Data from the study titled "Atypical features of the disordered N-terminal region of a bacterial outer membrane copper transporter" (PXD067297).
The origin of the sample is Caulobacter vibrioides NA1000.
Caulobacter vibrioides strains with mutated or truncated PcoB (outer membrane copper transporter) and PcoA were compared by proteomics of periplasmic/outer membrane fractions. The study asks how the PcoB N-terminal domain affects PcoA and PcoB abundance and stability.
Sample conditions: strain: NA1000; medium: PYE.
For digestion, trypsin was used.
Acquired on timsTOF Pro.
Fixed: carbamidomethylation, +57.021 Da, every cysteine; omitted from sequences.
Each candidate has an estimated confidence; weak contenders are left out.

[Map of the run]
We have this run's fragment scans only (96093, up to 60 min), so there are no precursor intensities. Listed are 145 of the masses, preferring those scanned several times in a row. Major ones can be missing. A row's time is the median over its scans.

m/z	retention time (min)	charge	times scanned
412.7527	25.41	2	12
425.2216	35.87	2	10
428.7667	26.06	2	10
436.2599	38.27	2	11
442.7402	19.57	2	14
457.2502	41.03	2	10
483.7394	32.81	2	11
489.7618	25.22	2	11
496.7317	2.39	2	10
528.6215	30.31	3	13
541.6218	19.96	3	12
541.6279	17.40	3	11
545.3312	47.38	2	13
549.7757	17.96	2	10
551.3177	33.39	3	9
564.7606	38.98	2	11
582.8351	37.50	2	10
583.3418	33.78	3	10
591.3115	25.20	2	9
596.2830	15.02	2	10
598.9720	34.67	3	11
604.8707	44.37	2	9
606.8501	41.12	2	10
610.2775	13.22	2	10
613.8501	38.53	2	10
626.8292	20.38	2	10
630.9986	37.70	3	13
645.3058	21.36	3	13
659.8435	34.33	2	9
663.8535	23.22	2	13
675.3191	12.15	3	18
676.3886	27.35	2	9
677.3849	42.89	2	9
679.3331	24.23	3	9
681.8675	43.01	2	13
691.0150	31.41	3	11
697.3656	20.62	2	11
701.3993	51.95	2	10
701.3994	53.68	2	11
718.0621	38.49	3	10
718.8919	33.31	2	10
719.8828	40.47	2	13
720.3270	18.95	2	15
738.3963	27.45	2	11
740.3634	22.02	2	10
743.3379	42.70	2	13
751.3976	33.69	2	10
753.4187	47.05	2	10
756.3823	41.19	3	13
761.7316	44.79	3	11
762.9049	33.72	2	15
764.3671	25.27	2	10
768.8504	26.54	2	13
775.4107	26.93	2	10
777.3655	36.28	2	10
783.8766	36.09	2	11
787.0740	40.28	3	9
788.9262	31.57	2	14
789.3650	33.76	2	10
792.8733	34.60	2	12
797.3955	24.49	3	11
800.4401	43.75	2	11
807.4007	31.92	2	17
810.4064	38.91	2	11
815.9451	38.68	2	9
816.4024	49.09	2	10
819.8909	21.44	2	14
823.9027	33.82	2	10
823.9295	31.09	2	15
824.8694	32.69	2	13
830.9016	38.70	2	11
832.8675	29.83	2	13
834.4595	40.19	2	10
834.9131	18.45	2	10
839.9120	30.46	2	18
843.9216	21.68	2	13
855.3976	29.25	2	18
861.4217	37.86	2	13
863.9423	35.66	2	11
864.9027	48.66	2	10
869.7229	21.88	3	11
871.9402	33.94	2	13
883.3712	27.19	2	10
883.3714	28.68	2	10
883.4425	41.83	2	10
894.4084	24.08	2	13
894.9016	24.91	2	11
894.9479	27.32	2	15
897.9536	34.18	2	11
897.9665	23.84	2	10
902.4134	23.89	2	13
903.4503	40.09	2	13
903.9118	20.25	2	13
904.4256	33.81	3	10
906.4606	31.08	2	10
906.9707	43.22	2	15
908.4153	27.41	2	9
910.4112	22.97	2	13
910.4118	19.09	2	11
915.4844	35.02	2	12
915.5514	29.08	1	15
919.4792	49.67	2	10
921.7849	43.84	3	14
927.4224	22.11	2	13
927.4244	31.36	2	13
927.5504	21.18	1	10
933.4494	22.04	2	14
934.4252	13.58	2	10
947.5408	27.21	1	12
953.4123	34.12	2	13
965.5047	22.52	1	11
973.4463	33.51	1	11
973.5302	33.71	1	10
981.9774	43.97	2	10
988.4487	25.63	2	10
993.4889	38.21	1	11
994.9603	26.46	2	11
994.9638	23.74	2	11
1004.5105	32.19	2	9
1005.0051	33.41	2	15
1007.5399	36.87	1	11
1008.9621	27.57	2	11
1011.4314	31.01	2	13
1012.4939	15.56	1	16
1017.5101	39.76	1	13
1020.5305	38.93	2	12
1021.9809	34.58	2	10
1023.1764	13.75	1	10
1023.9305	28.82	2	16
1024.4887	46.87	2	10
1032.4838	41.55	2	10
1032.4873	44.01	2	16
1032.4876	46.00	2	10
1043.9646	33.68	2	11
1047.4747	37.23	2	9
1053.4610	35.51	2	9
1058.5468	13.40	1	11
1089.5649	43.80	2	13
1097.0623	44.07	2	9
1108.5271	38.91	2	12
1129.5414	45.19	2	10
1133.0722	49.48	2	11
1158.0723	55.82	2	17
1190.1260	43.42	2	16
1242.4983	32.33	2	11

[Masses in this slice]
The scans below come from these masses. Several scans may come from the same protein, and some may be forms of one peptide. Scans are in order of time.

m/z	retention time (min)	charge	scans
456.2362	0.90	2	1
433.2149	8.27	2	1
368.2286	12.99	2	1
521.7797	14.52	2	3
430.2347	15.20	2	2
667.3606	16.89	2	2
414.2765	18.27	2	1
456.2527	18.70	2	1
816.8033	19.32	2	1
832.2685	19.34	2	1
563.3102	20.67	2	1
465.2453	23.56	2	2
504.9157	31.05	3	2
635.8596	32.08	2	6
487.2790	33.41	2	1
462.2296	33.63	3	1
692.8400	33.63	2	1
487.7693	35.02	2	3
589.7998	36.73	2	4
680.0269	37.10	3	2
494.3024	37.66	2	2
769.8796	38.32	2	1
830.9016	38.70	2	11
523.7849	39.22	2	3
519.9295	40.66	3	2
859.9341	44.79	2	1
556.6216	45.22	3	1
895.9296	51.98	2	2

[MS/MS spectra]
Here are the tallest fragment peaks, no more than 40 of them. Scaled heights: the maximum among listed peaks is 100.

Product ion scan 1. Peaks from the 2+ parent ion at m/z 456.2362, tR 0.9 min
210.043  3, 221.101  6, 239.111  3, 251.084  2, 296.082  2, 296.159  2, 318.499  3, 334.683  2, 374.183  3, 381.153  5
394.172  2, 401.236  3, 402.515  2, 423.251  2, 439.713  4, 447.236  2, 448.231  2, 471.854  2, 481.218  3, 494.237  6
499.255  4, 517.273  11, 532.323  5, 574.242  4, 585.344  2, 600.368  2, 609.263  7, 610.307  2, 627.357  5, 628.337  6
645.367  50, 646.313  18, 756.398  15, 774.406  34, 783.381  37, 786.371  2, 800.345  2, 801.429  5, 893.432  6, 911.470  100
Ions assigned:
- y5, 645.367
- y6, 774.406
- b3, 381.153
- b4, 494.237
- b5, 609.263
- y5-H2O, 627.357
- y5-NH3, 628.337
- y6-H2O, 756.398
- b6-H2O++, 374.183
- a2, 239.111
- prec-H2O++, 447.236
- prec, 911.470
Match: HENLDRK 99%

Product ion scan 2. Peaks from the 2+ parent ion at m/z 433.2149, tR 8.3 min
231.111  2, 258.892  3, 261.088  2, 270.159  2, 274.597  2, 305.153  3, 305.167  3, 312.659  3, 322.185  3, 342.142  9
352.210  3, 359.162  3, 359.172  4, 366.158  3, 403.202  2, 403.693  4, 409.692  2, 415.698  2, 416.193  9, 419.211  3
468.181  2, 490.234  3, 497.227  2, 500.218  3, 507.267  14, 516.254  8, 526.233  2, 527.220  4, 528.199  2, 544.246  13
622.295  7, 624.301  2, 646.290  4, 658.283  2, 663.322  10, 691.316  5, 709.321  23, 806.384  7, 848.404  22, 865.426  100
Ions assigned:
- y2, 322.185
- y4, 507.267
- y5, 622.295
- y6, 709.321
- b3, 359.172
- b4, 416.193
- b5, 544.246
- b6, 691.316
- y2-NH3, 305.167
- y4-NH3, 490.234
- b3-NH3, 342.142
- b5-H2O, 526.233
- b5-NH3, 527.220
- a5, 516.254
- a6, 663.322
- prec, 865.426
Match: RSDGQFR 99%

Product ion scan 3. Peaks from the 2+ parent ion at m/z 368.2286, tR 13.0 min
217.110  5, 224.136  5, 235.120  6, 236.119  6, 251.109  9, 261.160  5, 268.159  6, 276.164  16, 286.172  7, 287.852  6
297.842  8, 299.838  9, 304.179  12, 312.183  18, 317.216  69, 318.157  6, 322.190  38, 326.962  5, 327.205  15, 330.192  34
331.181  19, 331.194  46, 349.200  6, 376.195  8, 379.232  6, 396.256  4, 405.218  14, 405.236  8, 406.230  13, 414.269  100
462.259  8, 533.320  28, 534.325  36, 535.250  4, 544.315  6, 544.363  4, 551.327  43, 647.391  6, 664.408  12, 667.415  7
Ions assigned:
- y3, 317.216
- y4, 414.269
- y5, 551.327
- y5++, 276.164
- y6, 664.408
- b3, 322.190
- y4-H2O, 396.256
- y6-NH3, 647.391
- b3-H2O, 304.179
- b6-H2O++, 286.172
- int. HP, 235.120
Match: AIHPLGK 95%

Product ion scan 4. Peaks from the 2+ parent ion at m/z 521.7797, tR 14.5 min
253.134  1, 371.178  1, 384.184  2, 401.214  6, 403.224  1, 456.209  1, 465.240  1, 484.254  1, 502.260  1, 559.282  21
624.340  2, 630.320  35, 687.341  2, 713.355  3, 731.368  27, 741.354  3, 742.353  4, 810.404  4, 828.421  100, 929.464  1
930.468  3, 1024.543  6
Ions assigned:
- y3, 401.214
- y4, 502.260
- y5, 559.282
- y6, 630.320
- y7, 731.368
- y8, 828.421
- y9, 929.464
- y9++, 465.240
- y3-NH3, 384.184
- y4-H2O, 484.254
- y7-H2O, 713.355
- y8-H2O, 810.404
- b7-H2O, 624.340
Match: LTPTAGTPER 99%

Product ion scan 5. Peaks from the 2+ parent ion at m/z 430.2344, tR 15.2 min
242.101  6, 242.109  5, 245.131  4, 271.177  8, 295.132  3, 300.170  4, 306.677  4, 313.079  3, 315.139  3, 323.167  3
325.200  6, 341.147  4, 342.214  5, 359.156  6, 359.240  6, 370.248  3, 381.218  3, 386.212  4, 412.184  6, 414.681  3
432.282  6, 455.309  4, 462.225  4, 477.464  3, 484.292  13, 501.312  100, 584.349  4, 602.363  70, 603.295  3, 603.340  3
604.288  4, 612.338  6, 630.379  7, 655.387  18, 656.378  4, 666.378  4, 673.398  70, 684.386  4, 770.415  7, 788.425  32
Ions assigned:
- y3, 359.240
- y5, 501.312
- y6, 602.363
- y7, 673.398
- y8, 788.425
- b4, 359.156
- y2-NH3, 271.177
- y3-NH3, 342.214
- y5-NH3, 484.292
- y6-H2O, 584.349
- y7-H2O, 655.387
- y7-NH3, 656.378
- y8-H2O, 770.415
- b4-H2O, 341.147
- b5-H2O, 412.184
Match: ADATAAALR 99%

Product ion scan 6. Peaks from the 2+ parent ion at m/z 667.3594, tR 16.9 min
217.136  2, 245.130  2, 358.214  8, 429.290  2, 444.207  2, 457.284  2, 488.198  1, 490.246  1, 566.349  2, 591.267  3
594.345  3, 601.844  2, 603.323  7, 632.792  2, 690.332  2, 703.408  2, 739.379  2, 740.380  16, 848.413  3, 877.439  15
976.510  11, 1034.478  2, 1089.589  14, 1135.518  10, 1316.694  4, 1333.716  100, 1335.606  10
Ions assigned:
- y4, 490.246
- y5, 603.323
- y6, 740.380
- y7, 877.439
- y8, 976.510
- y9, 1089.589
- y10++, 601.844
- b2, 245.130
- b3, 358.214
- b4, 457.284
- b5, 594.345
- a2, 217.136
- a4, 429.290
- a5, 566.349
- prec, 1333.716
Match: MIIVHHLNNSR 99%

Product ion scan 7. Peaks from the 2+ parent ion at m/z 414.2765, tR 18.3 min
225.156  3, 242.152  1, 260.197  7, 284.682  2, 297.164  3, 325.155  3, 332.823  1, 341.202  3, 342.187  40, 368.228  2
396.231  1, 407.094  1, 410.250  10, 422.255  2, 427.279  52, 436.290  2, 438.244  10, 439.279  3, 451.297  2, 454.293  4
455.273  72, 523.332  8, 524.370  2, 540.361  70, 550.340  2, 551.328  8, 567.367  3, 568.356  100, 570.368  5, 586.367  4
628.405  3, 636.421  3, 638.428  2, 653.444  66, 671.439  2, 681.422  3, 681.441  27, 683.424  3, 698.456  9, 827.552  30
Ions assigned:
- y2, 260.197
- y6, 671.439
- b3, 342.187
- b4, 455.273
- b5, 568.356
- b5++, 284.682
- b6, 681.441
- b4-NH3, 438.244
- b5-H2O, 550.340
- b5-NH3, 551.328
- a4, 427.279
- a5, 540.361
- a6, 653.444
- prec, 827.552
- int. QL, 242.152
Match: RGQLLLK 98%

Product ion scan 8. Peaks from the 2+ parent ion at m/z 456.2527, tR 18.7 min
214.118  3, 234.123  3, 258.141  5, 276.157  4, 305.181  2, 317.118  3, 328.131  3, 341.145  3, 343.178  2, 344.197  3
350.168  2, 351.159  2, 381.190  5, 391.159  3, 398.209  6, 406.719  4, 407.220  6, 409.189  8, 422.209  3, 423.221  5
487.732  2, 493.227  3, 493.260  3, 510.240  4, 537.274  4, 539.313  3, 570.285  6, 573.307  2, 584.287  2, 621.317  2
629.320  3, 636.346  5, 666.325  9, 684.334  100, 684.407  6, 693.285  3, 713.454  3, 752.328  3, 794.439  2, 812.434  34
Ions assigned:
- y2, 276.157
- y3, 423.221
- y4, 570.285
- y6, 684.334
- y7, 812.434
- y7++, 406.719
- b6, 636.346
- y2-H2O, 258.141
- y6-H2O, 666.325
- y7-NH3++, 398.209
- int. GGFF, 409.189
Match: VKGGFFEK 99%

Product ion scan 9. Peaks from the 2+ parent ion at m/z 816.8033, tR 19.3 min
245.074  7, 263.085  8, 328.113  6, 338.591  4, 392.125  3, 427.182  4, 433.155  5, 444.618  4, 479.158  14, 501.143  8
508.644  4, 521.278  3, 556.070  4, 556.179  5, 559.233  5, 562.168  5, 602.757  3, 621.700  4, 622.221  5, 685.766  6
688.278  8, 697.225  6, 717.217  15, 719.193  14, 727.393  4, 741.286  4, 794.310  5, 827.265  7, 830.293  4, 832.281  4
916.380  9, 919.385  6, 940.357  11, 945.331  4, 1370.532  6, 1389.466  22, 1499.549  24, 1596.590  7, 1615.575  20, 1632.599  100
Ions assigned:
- y2, 263.085
- y3, 392.125
- y4, 479.158
- y6, 717.217
- y7, 830.293
- y8, 945.331
- b5, 559.233
- b6, 688.278
- b8, 916.380
- b12, 1370.532
- b13, 1499.549
- y2-H2O, 245.074
- b4-H2O, 427.182
Match: LESDNEDLSESEED with a sodium ion in place of a proton (+21.982 Da); the site is not settled 90%

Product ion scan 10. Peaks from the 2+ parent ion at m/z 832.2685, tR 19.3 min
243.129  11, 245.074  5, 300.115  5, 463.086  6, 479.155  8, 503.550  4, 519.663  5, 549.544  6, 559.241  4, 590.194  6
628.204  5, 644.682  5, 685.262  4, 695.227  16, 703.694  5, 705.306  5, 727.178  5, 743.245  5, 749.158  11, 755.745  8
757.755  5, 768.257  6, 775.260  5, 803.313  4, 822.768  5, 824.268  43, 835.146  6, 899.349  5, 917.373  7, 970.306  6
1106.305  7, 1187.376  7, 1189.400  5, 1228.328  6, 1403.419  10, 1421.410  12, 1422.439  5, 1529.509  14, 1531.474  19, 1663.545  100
Ions assigned:
- y4, 479.155
- y12, 1421.410
- b2, 243.129
- b5, 559.241
- b7, 803.313
- y2-H2O, 245.074
- y12-H2O, 1403.419
- b8-NH3, 899.349
- prec, 1663.545
Match: LESDNEDLSESEED + an iron(III) ion in place of three protons (+52.911 Da) (site open) 40%

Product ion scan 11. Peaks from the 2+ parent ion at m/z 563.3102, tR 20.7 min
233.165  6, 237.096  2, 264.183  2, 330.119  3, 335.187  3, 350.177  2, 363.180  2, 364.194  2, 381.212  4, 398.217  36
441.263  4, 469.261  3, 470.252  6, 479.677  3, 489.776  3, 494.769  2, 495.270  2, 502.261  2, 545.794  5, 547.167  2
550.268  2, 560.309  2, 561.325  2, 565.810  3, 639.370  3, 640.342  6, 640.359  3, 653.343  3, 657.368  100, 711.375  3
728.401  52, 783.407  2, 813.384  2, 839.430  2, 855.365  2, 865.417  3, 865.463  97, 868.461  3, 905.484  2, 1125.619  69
Ions assigned:
- y5, 560.309
- y6, 657.368
- y7, 728.401
- y8, 865.463
- y9++, 489.776
- b3, 398.217
- b4, 469.261
- b6, 653.343
- y6-NH3, 640.342
- y7-NH3, 711.375
- a2, 233.165
- prec, 1125.619
Match: FIHAPSGQIR 99%

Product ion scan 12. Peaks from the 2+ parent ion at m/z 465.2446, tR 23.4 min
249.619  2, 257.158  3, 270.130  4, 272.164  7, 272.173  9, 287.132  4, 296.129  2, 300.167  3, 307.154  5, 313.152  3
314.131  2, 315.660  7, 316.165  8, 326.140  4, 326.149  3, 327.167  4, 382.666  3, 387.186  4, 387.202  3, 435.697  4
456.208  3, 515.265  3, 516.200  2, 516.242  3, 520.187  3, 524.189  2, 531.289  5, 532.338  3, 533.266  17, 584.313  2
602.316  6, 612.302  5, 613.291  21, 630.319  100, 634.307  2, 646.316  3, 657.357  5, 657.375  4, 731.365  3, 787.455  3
Ions assigned:
- y4, 533.266
- y5, 630.319
- y5++, 315.660
- b2, 300.167
- y2-NH3, 287.132
- y3-H2O, 387.202
- y4-H2O, 515.265
- y4-NH3, 516.242
- y5-H2O, 612.302
- y5-NH3, 613.291
- y5-NH3++, 307.154
- a2, 272.173
- int. PQT, 327.167
- int. PQTE, 456.208
Match: LWPQTER 75%

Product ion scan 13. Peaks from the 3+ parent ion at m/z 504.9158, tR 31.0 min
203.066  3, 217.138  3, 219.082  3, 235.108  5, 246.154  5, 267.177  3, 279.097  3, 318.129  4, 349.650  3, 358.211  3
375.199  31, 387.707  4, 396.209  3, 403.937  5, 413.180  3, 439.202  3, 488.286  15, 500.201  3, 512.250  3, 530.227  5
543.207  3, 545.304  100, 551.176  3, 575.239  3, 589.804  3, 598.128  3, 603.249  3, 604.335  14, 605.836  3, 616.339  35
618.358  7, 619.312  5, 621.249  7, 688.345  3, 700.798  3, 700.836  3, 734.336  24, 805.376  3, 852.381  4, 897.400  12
Ions assigned:
- y2, 246.154
- y3, 375.199
- y4, 488.286
- y5, 545.304
- y6, 616.339
- b5, 619.312
- b6, 734.336
- b7, 897.400
- y8-NH3++, 439.202
- int. YA, 235.108
- int. DY, 279.097
Match: LKDFDDYAGLEAR 99%

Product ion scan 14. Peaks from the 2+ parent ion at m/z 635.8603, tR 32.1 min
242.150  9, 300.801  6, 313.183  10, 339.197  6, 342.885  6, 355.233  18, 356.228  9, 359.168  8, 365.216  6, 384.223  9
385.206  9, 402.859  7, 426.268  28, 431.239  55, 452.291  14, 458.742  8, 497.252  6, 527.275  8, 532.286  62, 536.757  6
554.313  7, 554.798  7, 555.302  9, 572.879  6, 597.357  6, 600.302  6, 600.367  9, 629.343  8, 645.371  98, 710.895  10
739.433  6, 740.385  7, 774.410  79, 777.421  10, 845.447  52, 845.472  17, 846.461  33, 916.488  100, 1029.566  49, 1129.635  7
Ions assigned:
- y4, 431.239
- y5, 532.286
- y6, 645.371
- y7, 774.410
- y8, 845.447
- y9, 916.488
- y9++, 458.742
- y10, 1029.566
- b3, 242.150
- b4, 355.233
- b5, 426.268
- b8, 739.433
- int. LAAE, 385.206
Match: AAVLAAEITGQAR 99%

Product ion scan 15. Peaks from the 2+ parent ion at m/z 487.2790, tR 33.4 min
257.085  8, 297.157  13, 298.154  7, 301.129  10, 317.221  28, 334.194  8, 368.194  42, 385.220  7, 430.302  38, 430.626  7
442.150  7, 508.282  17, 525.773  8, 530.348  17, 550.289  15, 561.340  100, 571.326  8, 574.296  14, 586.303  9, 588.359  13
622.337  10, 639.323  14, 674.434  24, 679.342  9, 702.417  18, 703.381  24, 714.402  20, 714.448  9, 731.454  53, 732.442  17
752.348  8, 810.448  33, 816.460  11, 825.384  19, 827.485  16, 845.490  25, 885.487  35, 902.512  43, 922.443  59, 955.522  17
Ions assigned:
- y3, 317.221
- y4, 430.302
- y5, 561.340
- y6, 674.434
- y7, 731.454
- y8, 845.490
- y9, 902.512
- y9-NH3, 885.487
- b7-H2O, 639.323
Match: AGNGIMIGLK 99%

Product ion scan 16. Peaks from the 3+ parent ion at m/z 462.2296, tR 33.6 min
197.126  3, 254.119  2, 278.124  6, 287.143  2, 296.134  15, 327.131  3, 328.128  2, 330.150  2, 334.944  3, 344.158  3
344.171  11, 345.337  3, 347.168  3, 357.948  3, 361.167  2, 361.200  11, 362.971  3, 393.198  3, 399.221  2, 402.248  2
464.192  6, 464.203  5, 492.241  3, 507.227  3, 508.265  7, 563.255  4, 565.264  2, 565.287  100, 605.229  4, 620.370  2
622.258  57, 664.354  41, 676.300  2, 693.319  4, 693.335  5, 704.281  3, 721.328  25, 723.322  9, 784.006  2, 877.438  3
Ions assigned:
- y2, 361.200
- y3, 508.265
- y4, 565.287
- y5, 664.354
- b3, 296.134
- b5, 507.227
- b5++, 254.119
- b6, 622.258
- b7, 721.328
- b7++, 361.167
- y2-NH3, 344.171
- b3-H2O, 278.124
- b6-NH3, 605.229
- a7, 693.335
- int. PND, 327.131
- int. HPND, 464.192
Match: SAHPNDVVGFWR 99%

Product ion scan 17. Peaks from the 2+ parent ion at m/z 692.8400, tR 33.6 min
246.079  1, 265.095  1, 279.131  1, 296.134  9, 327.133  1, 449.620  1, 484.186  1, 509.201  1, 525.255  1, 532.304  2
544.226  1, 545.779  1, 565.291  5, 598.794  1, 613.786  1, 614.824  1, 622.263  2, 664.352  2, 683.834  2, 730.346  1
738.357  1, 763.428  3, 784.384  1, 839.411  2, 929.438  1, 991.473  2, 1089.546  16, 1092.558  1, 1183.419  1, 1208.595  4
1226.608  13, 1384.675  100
The same neutral mass as scan 16, in a different charge state and at about the same time. Recurring here: that scan's b3, b6, y4 and y5.
Ions assigned:
- y4, 565.291
- y5, 664.352
- y6, 763.428
- y9, 1089.546
- y10, 1226.608
- b3, 296.134
- b6, 622.263
- y10-H2O, 1208.595
- prec-H2O++, 683.834
- prec, 1384.675
- int. PND, 327.133
Match: SAHPNDVVGFWR 90%

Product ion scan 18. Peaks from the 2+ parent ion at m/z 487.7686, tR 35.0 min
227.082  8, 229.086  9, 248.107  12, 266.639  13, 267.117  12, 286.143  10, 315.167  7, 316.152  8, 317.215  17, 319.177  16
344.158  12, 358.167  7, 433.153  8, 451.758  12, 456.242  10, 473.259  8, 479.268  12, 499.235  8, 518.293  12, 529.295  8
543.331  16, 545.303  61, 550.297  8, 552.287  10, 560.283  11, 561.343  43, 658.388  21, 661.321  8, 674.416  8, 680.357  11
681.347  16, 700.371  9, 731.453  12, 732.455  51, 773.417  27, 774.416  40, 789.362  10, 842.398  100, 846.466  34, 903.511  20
Relative to scan 15, the neutral mass is about 0.98 Da heavier. The peaks in common include that scan's y3, y5 and y7. Moved by the same mass: scan 15's y8 to 846.466, y9 to 903.511.
Ions assigned:
- y3, 317.215
- y5, 561.343
- y6, 674.416
- y7, 731.453
- y8, 846.466
- y9, 903.511
Match: AGN[Deamidated]GIMIGLK 98%

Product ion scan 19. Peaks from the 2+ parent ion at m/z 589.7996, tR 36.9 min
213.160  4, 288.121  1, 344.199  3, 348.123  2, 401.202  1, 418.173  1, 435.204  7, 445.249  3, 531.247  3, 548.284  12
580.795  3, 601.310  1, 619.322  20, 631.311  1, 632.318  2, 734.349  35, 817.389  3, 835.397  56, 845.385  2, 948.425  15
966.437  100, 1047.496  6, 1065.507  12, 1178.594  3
Ions assigned:
- y3, 435.204
- y4, 548.284
- y5, 619.322
- y6, 734.349
- y7, 835.397
- y8, 966.437
- y9, 1065.507
- b2, 213.160
- b3, 344.199
- b4, 445.249
- b6, 631.311
- y3-NH3, 418.173
- y5-H2O, 601.310
- y7-H2O, 817.389
- y8-H2O, 948.425
- y9-H2O, 1047.496
- prec-H2O++, 580.795
- prec, 1178.594
- int. TDA, 288.121
- int. MTD, 348.123
- int. TDAL, 401.202
Match: LVMTDALMER 99%

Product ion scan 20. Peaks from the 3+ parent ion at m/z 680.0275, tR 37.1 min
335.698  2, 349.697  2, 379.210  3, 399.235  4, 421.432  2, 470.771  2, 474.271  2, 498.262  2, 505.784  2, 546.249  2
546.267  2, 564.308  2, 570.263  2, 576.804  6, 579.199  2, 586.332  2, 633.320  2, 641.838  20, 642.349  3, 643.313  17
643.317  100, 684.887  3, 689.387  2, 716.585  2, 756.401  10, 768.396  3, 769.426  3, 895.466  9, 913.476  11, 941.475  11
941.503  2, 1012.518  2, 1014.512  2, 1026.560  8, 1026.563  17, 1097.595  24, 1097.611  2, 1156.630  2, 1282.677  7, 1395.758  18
Ions assigned:
- y6, 546.267
- y7, 643.317
- y8, 756.401
- y10, 941.475
- y11, 1012.518
- b3, 399.235
- b6++, 349.697
- b8, 913.476
- b9, 1026.560
- b10, 1097.595
- b12, 1282.677
- b12++, 641.838
- b13, 1395.758
- b7-NH3, 768.396
- b8-H2O, 895.466
- b12-NH3++, 633.320
- b13-H2O++, 689.387
Match: RLEEGLSQLAGQIPGGDAAR 90%

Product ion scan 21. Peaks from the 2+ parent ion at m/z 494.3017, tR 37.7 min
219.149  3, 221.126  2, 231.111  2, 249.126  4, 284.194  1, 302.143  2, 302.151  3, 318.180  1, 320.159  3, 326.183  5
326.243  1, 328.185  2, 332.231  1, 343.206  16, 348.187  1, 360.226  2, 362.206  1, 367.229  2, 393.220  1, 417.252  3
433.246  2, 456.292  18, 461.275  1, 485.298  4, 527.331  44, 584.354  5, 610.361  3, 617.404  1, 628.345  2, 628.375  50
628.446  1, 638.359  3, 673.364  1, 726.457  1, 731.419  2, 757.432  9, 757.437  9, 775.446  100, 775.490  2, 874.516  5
Ions assigned:
- y3, 343.206
- y4, 456.292
- y5, 527.331
- y6, 628.375
- y7, 775.446
- y8, 874.516
- b3, 360.226
- b4, 461.275
- y3-NH3, 326.183
- y6-H2O, 610.361
- y7-H2O, 757.437
- a3, 332.231
- prec-H2O++, 485.298
- int. FTA-H2O, 302.151
- int. FTA, 320.159
- int. FTAL, 433.246
Match: LVFTALPAR 99%

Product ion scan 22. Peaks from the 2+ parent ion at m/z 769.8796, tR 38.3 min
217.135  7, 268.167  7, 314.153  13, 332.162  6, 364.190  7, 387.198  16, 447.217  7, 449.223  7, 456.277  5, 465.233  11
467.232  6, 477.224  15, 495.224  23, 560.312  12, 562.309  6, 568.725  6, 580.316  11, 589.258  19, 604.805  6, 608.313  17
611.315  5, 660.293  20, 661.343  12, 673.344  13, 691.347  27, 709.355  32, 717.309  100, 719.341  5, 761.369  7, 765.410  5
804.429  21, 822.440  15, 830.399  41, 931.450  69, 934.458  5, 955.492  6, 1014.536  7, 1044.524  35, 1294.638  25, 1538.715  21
Ions assigned:
- y3, 387.198
- y5, 589.258
- y6, 660.293
- y7, 717.309
- y8, 830.399
- y9, 931.450
- y10, 1044.524
- y12, 1294.638
- b3, 332.162
- b4, 495.224
- b5, 608.313
- b6, 709.355
- b7, 822.440
- b3-H2O, 314.153
- b4-H2O, 477.224
- b6-H2O, 691.347
- b7-H2O, 804.429
- a2, 217.135
- a4, 467.232
- a5, 580.316
- prec-NH3++, 761.369
- int. SYIT, 465.233
Match: MISYITIGASDPDR 99%

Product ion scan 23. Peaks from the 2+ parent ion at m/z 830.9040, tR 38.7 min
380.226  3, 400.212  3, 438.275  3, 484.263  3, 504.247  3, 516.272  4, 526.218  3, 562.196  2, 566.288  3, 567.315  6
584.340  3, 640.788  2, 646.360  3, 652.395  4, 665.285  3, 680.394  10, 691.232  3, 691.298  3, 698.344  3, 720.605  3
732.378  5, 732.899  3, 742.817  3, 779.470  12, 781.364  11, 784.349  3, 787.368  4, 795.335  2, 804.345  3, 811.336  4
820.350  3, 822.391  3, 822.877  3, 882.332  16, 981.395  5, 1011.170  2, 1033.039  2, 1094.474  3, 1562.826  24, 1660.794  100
Ions assigned: no ion series assigned
Match: unidentified

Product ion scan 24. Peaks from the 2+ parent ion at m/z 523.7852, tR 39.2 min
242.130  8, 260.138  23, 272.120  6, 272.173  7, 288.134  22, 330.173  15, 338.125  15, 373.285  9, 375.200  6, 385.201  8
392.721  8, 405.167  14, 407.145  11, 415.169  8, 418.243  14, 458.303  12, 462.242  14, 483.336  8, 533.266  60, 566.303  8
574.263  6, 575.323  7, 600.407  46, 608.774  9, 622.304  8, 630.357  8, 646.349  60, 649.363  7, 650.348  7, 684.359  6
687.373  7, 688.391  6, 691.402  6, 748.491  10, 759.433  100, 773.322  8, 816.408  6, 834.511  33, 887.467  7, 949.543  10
Ions assigned:
- y4, 418.243
- y5, 533.266
- y6, 646.349
- y7, 759.433
- b2, 288.134
- y3-NH3, 330.173
- a2, 260.138
Match: TWLLDAATR 99%

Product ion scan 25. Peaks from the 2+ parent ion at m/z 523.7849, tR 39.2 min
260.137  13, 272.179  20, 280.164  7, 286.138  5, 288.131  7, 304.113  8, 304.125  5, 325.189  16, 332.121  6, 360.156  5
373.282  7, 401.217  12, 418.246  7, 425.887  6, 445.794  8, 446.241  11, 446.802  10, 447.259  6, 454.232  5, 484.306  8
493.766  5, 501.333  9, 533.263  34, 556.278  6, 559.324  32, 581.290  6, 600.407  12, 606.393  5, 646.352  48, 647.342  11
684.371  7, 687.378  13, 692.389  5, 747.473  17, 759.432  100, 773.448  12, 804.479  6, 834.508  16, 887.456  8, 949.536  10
The same precursor as scan 24 and at about the same time. Recurring here: that scan's b2, y4, y5, y6 and y7.
Ions assigned:
- y4, 418.246
- y5, 533.263
- y6, 646.352
- y7, 759.432
- b2, 288.131
- b3, 401.217
- a2, 260.137
Match: TWLLDAATR 99%

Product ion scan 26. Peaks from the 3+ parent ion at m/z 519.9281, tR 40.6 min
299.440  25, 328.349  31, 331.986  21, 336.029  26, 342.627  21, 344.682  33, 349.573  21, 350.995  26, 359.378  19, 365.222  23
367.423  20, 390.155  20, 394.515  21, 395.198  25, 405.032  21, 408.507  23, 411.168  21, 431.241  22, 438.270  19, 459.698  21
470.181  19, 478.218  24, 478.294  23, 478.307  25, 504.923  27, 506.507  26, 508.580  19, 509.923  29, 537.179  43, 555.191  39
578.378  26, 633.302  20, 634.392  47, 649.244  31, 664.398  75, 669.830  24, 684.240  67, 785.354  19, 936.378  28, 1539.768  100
Ions assigned: no ion series assigned
Match: unassigned

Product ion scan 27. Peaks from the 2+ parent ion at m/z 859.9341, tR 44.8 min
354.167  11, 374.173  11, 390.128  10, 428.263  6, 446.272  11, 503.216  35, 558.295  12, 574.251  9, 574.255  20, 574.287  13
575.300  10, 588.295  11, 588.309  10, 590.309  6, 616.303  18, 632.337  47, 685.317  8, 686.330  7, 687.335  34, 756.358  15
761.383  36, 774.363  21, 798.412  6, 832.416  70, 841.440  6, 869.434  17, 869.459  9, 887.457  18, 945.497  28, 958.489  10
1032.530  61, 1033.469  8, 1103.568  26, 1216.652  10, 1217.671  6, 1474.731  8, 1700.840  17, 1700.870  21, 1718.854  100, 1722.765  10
Ions assigned:
- y4, 446.272
- y6, 632.337
- y7, 761.383
- y8, 832.416
- y9, 945.497
- y10, 1032.530
- y11, 1103.568
- y12, 1216.652
- y14, 1474.731
- b3, 374.173
- b4, 503.216
- b5, 616.303
- b6, 687.335
- b7, 774.363
- b8, 887.457
- b9, 958.489
- y4-H2O, 428.263
- y5-NH3, 558.295
- b7-H2O, 756.358
- b8-H2O, 869.434
- a5, 588.309
- prec, 1718.854
Match: IMEELASLAEGETAVR 99%

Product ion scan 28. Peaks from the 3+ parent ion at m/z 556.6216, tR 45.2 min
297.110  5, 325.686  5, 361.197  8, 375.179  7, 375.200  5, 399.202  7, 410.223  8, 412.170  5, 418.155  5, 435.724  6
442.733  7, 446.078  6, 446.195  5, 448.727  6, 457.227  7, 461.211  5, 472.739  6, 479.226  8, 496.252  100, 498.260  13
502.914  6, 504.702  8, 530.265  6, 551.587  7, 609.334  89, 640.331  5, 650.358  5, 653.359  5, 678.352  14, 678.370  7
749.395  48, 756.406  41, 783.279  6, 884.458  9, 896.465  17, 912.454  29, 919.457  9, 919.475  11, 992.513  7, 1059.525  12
Ions assigned:
- y4, 496.252
- y5, 609.334
- y6, 756.406
- y7, 919.475
- b7, 678.352
- b8, 749.395
- b8++, 375.200
- b9, 912.454
- b10, 1059.525
- b10++, 530.265
- y4-NH3, 479.226
- y11-H2O++, 640.331
- a7, 650.358
- a9, 884.458
Match: AAVEHGLAYFLSAYR 90%

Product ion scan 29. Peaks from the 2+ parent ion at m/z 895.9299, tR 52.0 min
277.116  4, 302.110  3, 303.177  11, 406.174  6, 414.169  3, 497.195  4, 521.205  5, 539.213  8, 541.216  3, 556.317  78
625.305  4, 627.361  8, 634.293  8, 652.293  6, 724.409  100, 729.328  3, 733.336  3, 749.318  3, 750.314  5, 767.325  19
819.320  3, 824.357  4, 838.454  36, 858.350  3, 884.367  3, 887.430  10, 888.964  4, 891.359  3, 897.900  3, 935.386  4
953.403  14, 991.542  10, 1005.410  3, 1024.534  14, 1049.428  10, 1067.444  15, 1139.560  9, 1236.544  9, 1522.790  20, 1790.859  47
Ions assigned:
- y3, 303.177
- y6, 556.317
- y7, 627.361
- y8, 724.409
- y9, 838.454
- y10, 1024.534
- y11, 1139.560
- b2, 277.116
- b4, 539.213
- b5, 652.293
- b6, 767.325
- b7, 953.403
- b8, 1067.444
- b3-H2O, 406.174
- b4-H2O, 521.205
- b5-H2O, 634.293
- b6-H2O, 749.318
- b7-H2O, 935.386
- b8-H2O, 1049.428
- prec, 1790.859
Match: EFFDLDWNPAPGVAGR 99%

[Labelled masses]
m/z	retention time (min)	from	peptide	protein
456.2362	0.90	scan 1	HENLDRK	DUF465 domain-containing protein (A0A0H3CD62)
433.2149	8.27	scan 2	RSDGQFR	N-acyl-D-glucosamine 2-epimerase (A0A0H3CCZ1)
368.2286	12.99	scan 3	AIHPLGK	glutathione transferase (A0A0H3CAC6)
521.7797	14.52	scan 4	LTPTAGTPER	glutathione transferase (A0A0H3CAC6)
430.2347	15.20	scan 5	ADATAAALR	N-acyl-D-glucosamine 2-epimerase (A0A0H3CCZ1)
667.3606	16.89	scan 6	MIIVHHLNNSR	glutathione transferase (A0A0H3CAC6)
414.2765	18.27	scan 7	RGQLLLK	Polyhydroxyalkanoic acid system protein (A0A0H3CCJ7)
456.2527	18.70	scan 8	VKGGFFEK	N-acyl-D-glucosamine 2-epimerase (A0A0H3CCZ1)
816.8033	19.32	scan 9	LESDNEDLSESEED with a sodium ion in place of a proton (+21.982 Da); the site is not settled	rimP
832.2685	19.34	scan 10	LESDNEDLSESEED and an iron(III) ion in place of three protons (+52.911 Da), position not fixed by the fragments (only a guess)	rimP, if the peptide is right
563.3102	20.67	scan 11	FIHAPSGQIR	N-acyl-D-glucosamine 2-epimerase (A0A0H3CCZ1)
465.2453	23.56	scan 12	LWPQTER (uncertain)	N-acyl-D-glucosamine 2-epimerase (A0A0H3CCZ1), if the peptide is right
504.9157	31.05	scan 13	LKDFDDYAGLEAR	rimP
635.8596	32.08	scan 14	AAVLAAEITGQAR	N-acyl-D-glucosamine 2-epimerase (A0A0H3CCZ1)
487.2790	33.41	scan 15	AGNGIMIGLK	Glyoxalase family protein (A0A0H3CB31)
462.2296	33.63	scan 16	SAHPNDVVGFWR	DUF924 domain-containing protein (A0A0H3CA39)
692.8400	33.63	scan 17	SAHPNDVVGFWR	DUF924 domain-containing protein (A0A0H3CA39)
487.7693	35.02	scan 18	AGN[Deamidated]GIMIGLK	Glyoxalase family protein (A0A0H3CB31)
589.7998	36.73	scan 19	LVMTDALMER	rimP
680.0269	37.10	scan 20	RLEEGLSQLAGQIPGGDAAR	Polyhydroxyalkanoic acid system protein (A0A0H3CCJ7)
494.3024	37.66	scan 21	LVFTALPAR	glutathione transferase (A0A0H3CAC6)
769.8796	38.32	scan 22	MISYITIGASDPDR	Glyoxalase family protein (A0A0H3CB31)
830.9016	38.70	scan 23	unknown	-
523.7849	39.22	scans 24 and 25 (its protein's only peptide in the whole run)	TWLLDAATR	Glycosyl hydrolase (A0A0H3C8Z0) (rests on one peptide)
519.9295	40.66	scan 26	unknown	-
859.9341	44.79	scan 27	IMEELASLAEGETAVR	Uncharacterized protein (A0A0H3C9Y6)
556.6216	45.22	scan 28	AAVEHGLAYFLSAYR	N-acyl-D-glucosamine 2-epimerase (A0A0H3CCZ1)
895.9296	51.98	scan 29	EFFDLDWNPAPGVAGR	N-acyl-D-glucosamine 2-epimerase (A0A0H3CCZ1)

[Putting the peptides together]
- Scans 2, 5, 8, 11, 14, 28 and 29: 7 peptides of N-acyl-D-glucosamine 2-epimerase (CCNA_03732, A0A0H3CCZ1). These scans cover residues 35-42, 80-101, 212-237, 261-269 and 312-324 of its 386 residues. Scan 12 may belong here too.
- Scans 3, 4, 6 and 21: 4 peptides of glutathione transferase (CCNA_02936, A0A0H3CAC6). These scans cover residues 1-11, 46-52, 82-91 and 113-121 of its 220 residues.
- Scans 7 and 20: 2 peptides of Polyhydroxyalkanoic acid system protein (CCNA_03213, A0A0H3CCJ7). These scans cover residues 21-40 and 96-102 of its 102 residues.
- Scans 9, 13 and 19: 3 peptides of Ribosome maturation factor RimP (rimP, B8GX01). These scans cover residues 99-111, 160-169 and 178-191 of its 191 residues. Scan 10 may belong here too.
- Scans 15, 18 and 22: 2 peptides of Glyoxalase family protein (CCNA_02610, A0A0H3CB31). These scans cover residues 1-14 and 62-71 of its 125 residues.